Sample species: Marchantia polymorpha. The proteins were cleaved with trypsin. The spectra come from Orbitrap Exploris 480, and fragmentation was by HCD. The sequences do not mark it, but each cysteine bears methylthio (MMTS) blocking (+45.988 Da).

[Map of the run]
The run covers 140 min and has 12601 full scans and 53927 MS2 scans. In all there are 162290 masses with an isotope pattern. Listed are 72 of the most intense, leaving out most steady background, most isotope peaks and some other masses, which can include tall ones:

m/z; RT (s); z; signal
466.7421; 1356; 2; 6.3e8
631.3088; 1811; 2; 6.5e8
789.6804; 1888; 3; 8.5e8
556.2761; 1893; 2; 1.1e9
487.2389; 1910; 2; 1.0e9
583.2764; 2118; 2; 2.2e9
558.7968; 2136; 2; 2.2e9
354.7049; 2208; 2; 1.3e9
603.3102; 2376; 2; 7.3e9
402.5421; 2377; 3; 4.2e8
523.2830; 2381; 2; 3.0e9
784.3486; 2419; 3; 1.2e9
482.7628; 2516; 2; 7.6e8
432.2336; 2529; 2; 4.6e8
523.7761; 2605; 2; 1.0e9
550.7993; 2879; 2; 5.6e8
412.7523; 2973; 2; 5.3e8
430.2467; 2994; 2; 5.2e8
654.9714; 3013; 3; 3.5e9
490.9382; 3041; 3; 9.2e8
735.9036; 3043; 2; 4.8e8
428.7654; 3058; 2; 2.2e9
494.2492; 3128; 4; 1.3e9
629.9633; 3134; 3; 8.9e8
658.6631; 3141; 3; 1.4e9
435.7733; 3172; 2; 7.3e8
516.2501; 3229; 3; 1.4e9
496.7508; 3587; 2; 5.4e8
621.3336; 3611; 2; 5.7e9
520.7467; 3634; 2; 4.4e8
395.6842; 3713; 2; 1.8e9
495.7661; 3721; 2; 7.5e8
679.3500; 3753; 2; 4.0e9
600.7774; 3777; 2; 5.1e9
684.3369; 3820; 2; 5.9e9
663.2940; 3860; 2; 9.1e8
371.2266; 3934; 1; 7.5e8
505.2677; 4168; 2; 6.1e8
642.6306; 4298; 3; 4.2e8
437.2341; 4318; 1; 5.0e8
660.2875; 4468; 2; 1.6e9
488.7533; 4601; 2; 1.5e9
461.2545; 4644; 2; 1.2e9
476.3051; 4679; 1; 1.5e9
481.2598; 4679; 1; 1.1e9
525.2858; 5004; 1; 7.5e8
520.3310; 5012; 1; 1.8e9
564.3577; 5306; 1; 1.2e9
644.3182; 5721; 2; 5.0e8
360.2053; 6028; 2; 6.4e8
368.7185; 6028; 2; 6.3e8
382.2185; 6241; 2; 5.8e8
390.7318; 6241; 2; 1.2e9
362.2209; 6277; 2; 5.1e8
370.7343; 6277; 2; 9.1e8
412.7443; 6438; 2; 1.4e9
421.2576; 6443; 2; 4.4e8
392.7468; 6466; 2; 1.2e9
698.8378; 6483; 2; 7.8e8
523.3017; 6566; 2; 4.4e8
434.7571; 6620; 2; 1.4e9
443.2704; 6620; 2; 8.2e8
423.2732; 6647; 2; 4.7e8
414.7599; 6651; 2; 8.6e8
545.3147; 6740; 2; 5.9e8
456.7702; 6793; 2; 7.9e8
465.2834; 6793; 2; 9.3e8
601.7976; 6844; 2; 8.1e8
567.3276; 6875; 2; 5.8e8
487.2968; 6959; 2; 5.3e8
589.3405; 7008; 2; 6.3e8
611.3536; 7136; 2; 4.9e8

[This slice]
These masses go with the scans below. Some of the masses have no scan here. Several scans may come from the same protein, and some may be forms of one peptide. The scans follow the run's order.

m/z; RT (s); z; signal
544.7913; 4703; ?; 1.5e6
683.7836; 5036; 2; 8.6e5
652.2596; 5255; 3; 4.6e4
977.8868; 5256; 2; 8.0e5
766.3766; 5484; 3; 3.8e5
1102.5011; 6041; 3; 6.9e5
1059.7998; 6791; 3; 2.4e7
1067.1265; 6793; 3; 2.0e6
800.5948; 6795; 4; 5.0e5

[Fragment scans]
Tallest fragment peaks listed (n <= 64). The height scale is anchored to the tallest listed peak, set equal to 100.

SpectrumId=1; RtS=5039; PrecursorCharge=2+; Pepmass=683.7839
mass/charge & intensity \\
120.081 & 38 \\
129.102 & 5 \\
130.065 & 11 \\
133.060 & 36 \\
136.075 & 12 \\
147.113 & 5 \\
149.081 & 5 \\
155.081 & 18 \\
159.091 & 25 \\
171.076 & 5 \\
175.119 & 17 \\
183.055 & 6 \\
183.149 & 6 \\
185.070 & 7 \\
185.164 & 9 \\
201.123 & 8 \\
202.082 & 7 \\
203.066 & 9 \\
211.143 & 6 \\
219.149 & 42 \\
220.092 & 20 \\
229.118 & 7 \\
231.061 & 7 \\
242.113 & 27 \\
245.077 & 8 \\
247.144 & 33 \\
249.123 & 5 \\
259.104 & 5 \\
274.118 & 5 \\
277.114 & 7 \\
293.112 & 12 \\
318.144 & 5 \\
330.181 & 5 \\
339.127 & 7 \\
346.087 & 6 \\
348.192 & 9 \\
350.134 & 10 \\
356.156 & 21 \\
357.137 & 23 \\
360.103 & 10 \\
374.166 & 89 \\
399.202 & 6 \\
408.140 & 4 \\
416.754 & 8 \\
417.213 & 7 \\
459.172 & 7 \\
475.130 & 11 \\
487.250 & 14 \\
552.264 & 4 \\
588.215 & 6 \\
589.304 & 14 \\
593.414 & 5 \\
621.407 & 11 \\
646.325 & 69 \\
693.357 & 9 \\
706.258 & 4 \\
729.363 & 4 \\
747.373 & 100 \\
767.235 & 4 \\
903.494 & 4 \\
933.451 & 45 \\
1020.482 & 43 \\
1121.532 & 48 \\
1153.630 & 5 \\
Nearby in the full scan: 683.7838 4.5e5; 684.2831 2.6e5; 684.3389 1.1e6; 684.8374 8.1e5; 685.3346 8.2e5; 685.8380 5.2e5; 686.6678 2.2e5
Possible identities:
  LDDDEYELPGSN (very high)
Marked peaks: 133.060 (y(1)+) | 136.075 (immonium Y) | 201.123 (a(2)+) | 202.082 (y(2)-H2O+) | 203.066 (y(2)-NH3+) | 220.092 (y(2)+) | 229.118 (b(2)+) | 242.113 (int PGS) | 259.104 (y(3)-H2O+) | 277.114 (y(3)+) | 346.087 (int DDD) | 356.156 (y(4)-H2O+) | 357.137 (y(4)-NH3+) | 360.103 (int DDE) | 374.166 (y(4)+) | 408.140 (int DEY) | 459.172 (b(4)+) | 475.130 (int DDDE) | 487.250 (y(5)+) | 588.215 (b(5)+)

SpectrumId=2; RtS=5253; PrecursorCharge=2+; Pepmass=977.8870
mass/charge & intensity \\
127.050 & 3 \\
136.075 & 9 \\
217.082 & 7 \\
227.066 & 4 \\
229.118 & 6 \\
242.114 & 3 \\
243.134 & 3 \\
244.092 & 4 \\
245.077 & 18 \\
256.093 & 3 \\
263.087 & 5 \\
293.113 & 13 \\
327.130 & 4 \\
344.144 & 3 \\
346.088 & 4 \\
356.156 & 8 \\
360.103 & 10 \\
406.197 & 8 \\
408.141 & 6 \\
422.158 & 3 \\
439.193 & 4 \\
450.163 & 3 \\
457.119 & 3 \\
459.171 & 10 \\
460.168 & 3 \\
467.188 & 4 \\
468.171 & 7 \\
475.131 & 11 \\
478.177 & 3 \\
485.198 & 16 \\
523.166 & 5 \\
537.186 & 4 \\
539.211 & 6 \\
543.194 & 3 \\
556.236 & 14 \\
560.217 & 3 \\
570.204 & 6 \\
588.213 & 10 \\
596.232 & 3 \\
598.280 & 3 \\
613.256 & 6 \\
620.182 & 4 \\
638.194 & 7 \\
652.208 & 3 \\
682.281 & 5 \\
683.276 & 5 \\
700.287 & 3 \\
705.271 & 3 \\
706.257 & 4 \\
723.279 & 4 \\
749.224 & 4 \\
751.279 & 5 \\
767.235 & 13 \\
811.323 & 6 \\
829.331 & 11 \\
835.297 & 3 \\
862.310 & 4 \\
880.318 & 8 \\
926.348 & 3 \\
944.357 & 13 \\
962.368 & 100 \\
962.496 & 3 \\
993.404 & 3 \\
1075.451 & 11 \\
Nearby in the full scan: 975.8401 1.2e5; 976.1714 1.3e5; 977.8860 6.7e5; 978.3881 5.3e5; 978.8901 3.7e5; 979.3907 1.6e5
Relative to scan 1, the neutral mass is about 588.21 Da heavier. Shared peaks include scan 1's b(2)+, b(4)+ and b(5)+. Moved by the same mass: that scan's y(4)+ to 962.368 (y(10)+ here), y(5)+ to 1075.451 (y(11)+ here).
Possible identities:
  LDDDEYELPGSNEAGSED (very high)
Marked peaks: 136.075 (immonium Y) | 217.082 (int SE) | 229.118 (b(2)+) | 242.114 (int PGS) | 243.134 (int EL) | 244.092 (int NE) | 245.077 (y(2)-H2O+) | 263.087 (y(2)+) | 293.113 (int EY) | 344.144 (b(3)+) | 346.088 (int DDD) | 356.156 (int PGSN) | 360.103 (int DDE) | 406.197 (int YEL) | 408.141 (int DEY) | 422.158 (int EYE) | 459.171 (b(4)+) | 460.168 (y(5)-H2O+) | 475.131 (int DDDE) | 478.177 (y(5)+) | 485.198 (int PGSNE) | 523.166 (int DDEY) | 537.186 (int DEYE) | 556.236 (int PGSNEA) | 560.217 (a(5)+) | 570.204 (b(5)-H2O+) | 588.213 (b(5)+) | 723.279 (a(6)+) | 751.279 (b(6)+) | 862.310 (b(7)-H2O+) | 880.318 (b(7)+) | 944.357 (y(10)-H2O+) | 962.368 (y(10)+) | 993.404 (b(8)+) | 1075.451 (y(11)+)

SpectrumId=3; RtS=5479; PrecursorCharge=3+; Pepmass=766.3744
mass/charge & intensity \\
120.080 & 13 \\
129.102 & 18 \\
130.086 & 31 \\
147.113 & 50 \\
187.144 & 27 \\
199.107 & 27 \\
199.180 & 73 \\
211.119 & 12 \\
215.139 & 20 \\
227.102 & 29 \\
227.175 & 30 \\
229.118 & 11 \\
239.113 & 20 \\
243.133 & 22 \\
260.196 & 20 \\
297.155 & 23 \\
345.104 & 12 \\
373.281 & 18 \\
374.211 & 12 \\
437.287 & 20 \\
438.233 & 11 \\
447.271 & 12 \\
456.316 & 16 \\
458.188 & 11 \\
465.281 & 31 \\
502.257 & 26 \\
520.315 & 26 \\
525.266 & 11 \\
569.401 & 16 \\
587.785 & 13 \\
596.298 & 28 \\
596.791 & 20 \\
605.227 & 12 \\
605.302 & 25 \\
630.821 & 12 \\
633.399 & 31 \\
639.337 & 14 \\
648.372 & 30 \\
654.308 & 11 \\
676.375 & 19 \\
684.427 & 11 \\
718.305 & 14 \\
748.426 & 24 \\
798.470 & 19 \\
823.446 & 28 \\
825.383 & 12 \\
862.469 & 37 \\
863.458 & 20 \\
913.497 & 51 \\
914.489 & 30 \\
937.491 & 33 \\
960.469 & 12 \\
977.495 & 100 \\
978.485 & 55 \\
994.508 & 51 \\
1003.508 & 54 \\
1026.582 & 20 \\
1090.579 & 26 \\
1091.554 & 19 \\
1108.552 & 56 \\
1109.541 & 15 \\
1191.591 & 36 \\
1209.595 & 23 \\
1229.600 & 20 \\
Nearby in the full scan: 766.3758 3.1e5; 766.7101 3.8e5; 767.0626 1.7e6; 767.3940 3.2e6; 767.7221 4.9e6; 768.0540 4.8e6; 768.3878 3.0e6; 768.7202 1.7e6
Possible identities:
  IEAPAQLDETPEPEEPIFSGK (moderate)
Marked peaks: 120.080 (immonium F) | 129.102 (y(1)-H2O+) | 130.086 (y(1)-NH3+) | 147.113 (y(1)+) | 215.139 (a(2)+) | 243.133 (b(2)+) | 438.233 (y(4)+) | 502.257 (y(9)++) | 648.372 (y(6)+) | 1003.508 (y(9)+) | 1229.600 (y(11)+)

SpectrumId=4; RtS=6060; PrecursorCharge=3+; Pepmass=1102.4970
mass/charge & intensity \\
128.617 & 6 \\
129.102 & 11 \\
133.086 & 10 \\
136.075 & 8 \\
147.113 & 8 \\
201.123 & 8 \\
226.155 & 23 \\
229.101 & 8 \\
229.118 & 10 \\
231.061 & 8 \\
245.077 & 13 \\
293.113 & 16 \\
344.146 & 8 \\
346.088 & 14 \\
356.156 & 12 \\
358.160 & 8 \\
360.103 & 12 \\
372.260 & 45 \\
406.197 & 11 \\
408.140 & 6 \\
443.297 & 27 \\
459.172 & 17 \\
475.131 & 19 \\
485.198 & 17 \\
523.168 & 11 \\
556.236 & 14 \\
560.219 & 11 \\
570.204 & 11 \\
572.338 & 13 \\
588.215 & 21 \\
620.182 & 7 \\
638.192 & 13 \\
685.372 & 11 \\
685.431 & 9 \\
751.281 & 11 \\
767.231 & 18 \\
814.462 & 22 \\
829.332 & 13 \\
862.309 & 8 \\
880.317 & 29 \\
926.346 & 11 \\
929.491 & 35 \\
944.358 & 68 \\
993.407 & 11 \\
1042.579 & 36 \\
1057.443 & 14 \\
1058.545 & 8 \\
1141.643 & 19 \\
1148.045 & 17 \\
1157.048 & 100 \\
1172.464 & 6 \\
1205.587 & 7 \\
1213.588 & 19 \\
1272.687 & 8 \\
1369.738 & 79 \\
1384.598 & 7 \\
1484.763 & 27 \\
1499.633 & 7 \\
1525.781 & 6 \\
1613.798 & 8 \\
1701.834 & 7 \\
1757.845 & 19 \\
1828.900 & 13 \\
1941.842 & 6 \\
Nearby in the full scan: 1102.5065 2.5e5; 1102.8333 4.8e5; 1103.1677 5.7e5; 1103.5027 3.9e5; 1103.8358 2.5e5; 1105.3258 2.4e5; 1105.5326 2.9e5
Relative to scan 2, this peptide measures about 1350.71 Da heavier. Shared peaks include scan 2's b(2)+, b(3)+, b(4)+, b(5)+, b(6)+, b(7)+ and b(8)+. Moved by the same mass: scan 2's y(2)+ to 1613.798 (y(14)+ here), y(5)+ to 1828.900 (y(17)+ here).
Possible identities:
  LDDDEYELPGSNEAGSEDPMVIDELEAPKK (very high)
Marked peaks: 129.102 (y(1)-H2O+) | 136.075 (immonium Y) | 147.113 (y(1)+) | 201.123 (a(2)+) | 226.155 (int PK) | 229.101 (int PM) | 229.118 (b(2)+) | 231.061 (int DD) | 245.077 (int DE) | 293.113 (int EY) | 344.146 (b(3)+) | 346.088 (int DDD) | 356.156 (int PGSN) | 358.160 (int IDE) | 360.103 (int DDE) | 372.260 (y(3)+) | 406.197 (int YEL) | 408.140 (int DEY) | 443.297 (y(4)+) | 459.172 (b(4)+) | 475.131 (int DDDE) | 485.198 (int PGSNE) | 523.168 (int DDEY) | 556.236 (int PGSNEA) | 560.219 (a(5)+) | 570.204 (b(5)-H2O+) | 572.338 (y(5)+) | 588.215 (b(5)+) | 685.372 (y(12)++) | 685.431 (y(6)+) | 751.281 (b(6)+) | 814.462 (y(7)+) | 862.309 (b(7)-H2O+) | 880.317 (b(7)+) | 929.491 (y(8)+) | 993.407 (b(8)+) | 1042.579 (y(9)+) | 1141.643 (y(10)+) | 1148.045 (y(22)-H2O++) | 1157.048 (y(22)++) | 1213.588 (y(23)++) | 1272.687 (y(11)+) | 1369.738 (y(12)+) | 1484.763 (y(13)+) | 1613.798 (y(14)+) | 1757.845 (y(16)+) | 1828.900 (y(17)+)

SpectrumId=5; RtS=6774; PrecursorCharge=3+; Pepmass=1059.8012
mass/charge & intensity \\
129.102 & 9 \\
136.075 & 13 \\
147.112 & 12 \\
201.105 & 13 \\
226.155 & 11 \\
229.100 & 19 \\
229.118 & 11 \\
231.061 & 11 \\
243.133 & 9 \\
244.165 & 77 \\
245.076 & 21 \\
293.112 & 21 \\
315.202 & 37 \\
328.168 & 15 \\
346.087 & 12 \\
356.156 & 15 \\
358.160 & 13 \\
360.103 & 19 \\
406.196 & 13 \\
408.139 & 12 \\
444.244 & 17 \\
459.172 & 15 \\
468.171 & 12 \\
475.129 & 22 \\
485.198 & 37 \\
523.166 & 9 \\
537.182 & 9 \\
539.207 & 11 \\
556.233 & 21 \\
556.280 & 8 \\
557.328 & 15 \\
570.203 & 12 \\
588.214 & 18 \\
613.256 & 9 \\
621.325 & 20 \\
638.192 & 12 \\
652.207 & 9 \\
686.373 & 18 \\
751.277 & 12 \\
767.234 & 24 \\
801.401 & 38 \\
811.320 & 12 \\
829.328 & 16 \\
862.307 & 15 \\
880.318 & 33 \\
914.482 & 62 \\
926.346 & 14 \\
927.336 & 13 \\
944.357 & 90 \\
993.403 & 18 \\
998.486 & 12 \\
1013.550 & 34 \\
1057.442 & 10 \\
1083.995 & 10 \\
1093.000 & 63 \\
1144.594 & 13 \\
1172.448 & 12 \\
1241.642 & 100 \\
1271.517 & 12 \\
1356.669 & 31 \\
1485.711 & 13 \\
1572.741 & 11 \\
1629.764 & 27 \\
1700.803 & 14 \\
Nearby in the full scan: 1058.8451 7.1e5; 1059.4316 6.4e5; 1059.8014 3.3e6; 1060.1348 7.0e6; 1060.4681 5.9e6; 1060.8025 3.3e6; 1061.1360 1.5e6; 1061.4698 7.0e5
Compared with scan 4, this peptide measures about 128.09 Da lighter. The peaks in common include that scan's b(2)+, b(4)+, b(5)+, b(6)+, b(7)+, b(8)+ and y(1)+. Moved by the same mass: that scan's y(3)+ to 244.165 (y(2)+ here), y(4)+ to 315.202 (y(3)+ here), y(5)+ to 444.244 (y(4)+ here), y(7)+ to 686.373 (y(6)+ here), y(8)+ to 801.401 (y(7)+ here).
Possible identities:
  LDDDEYELPGSNEAGSEDPMVIDELEAPK (very high)
Marked peaks: 129.102 (y(1)-H2O+) | 136.075 (immonium Y) | 147.112 (y(1)+) | 201.105 (int PM-CO) | 226.155 (y(2)-H2O+) | 229.100 (int PM) | 229.118 (b(2)+) | 231.061 (int DD) | 243.133 (int EL) | 244.165 (y(2)+) | 245.076 (int DE) | 293.112 (int EY) | 315.202 (y(3)+) | 328.168 (int PMV) | 346.087 (int DDD) | 356.156 (int PGSN) | 358.160 (int IDE) | 360.103 (int DDE) | 406.196 (int YEL) | 408.139 (int DEY) | 444.244 (y(4)+) | 459.172 (b(4)+) | 475.129 (int DDDE) | 485.198 (int PGSNE) | 523.166 (int DDEY) | 537.182 (int DEYE) | 556.233 (int PGSNEA) | 556.280 (int PMVID) | 557.328 (y(5)+) | 570.203 (b(5)-H2O+) | 588.214 (b(5)+) | 621.325 (y(11)++) | 686.373 (y(6)+) | 751.277 (b(6)+) | 801.401 (y(7)+) | 862.307 (b(7)-H2O+) | 880.318 (b(7)+) | 914.482 (y(8)+) | 993.403 (b(8)+) | 1013.550 (y(9)+) | 1083.995 (y(21)-H2O++) | 1093.000 (y(21)++) | 1144.594 (y(10)+) | 1241.642 (y(11)+) | 1356.669 (y(12)+) | 1485.711 (y(13)+) | 1572.741 (y(14)+) | 1629.764 (y(15)+) | 1700.803 (y(16)+)

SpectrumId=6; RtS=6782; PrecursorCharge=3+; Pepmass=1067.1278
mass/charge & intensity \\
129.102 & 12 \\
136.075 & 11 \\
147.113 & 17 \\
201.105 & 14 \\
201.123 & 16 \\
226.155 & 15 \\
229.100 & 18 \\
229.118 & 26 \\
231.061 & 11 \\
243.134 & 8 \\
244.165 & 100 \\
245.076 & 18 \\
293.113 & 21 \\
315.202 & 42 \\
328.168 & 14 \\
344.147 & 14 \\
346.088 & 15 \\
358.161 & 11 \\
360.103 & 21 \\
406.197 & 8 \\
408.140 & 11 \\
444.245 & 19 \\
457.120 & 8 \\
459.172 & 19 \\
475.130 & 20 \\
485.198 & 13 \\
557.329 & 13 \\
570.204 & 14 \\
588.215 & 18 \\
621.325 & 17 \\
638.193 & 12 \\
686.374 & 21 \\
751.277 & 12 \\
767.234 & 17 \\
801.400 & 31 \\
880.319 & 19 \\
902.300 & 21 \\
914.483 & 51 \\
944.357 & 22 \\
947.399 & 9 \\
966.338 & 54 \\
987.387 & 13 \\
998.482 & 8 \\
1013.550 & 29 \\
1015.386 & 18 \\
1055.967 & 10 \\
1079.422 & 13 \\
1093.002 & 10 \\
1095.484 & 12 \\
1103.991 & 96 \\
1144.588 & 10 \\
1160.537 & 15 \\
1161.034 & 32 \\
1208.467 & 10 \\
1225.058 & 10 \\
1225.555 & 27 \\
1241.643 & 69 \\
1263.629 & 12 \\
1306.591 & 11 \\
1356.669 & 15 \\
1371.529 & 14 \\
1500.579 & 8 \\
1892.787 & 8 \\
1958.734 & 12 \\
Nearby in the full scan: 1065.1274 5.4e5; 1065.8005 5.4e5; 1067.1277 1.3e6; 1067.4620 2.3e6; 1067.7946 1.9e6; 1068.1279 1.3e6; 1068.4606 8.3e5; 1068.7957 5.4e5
Relative to scan 5, this peptide measures about 21.98 Da heavier. Recurring here: that scan's y(6)+, y(7)+, y(8)+, y(9)+, y(10)+, y(11)+, y(11)++ and y(12)+. Shifted by that mass, divided by the ion's charge: that scan's y(21)++ to 1103.991.
Possible identities:
  LDDDEYELPGSNEAGSEDPMVIDELEAPK + a sodium ion in place of a proton (+21.982 Da) (site open) (high)
Marked peaks: 129.102 (y(1)-H2O+) | 136.075 (immonium Y) | 147.113 (y(1)+) | 201.105 (int PM-CO) | 201.123 (a(2)+) | 226.155 (y(2)-H2O+) | 229.100 (int PM) | 229.118 (b(2)+) | 231.061 (int DD) | 243.134 (int EL) | 244.165 (y(2)+) | 245.076 (int DE) | 293.113 (int EY) | 315.202 (y(3)+) | 328.168 (int PMV) | 344.147 (b(3)+) | 346.088 (int DDD) | 358.161 (int IDE) | 360.103 (int DDE) | 406.197 (int YEL) | 408.140 (int DEY) | 444.245 (y(4)+) | 459.172 (b(4)+) | 475.130 (int DDDE) | 557.329 (y(5)+) | 570.204 (b(5)-H2O+) | 588.215 (b(5)+) | 621.325 (y(11)++) | 686.374 (y(6)+) | 751.277 (b(6)+) | 801.400 (y(7)+) | 880.319 (b(7)+) | 914.483 (y(8)+) | 1013.550 (y(9)+) | 1095.484 (y(21)-NH3++) | 1103.991 (y(21)++) | 1144.588 (y(10)+) | 1160.537 (y(22)++) | 1161.034 (y(22)++ isotope) | 1225.058 (y(23)++) | 1225.555 (y(23)++ isotope) | 1241.643 (y(11)+) | 1306.591 (y(24)++) | 1356.669 (y(12)+) | 1958.734 (b(18)+)

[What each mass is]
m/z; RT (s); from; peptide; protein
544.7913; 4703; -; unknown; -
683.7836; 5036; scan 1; LDDDEYELPGSN; Eukaryotic translation initiation factor 5B (A0A176VVP8)
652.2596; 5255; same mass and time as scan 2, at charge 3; LDDDEYELPGSNEAGSED; Eukaryotic translation initiation factor 5B (A0A176VVP8)
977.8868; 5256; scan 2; LDDDEYELPGSNEAGSED; Eukaryotic translation initiation factor 5B (A0A176VVP8)
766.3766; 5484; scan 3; IEAPAQLDETPEPEEPIFSGK (uncertain); Eukaryotic translation initiation factor 5B (A0A176VVP8), if the peptide is right
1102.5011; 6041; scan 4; LDDDEYELPGSNEAGSEDPMVIDELEAPKK; Eukaryotic translation initiation factor 5B (A0A176VVP8)
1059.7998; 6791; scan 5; LDDDEYELPGSNEAGSEDPMVIDELEAPK; Eukaryotic translation initiation factor 5B (A0A176VVP8)
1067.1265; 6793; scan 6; LDDDEYELPGSNEAGSEDPMVIDELEAPK and a sodium ion in place of a proton (+21.982 Da), position not fixed by the fragments; Eukaryotic translation initiation factor 5B (A0A176VVP8)
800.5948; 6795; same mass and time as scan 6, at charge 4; LDDDEYELPGSNEAGSEDPMVIDELEAPK with a sodium ion in place of a proton (+21.982 Da); the site is not settled; Eukaryotic translation initiation factor 5B (A0A176VVP8)

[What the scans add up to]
- Scans 1, 2, 4, 5 and 6: 4 peptides of Eukaryotic translation initiation factor 5B (AXG93_4242s1090, A0A176VVP8). These scans cover residues 298-327 of its 1601 residues. Scan 3 may belong here too.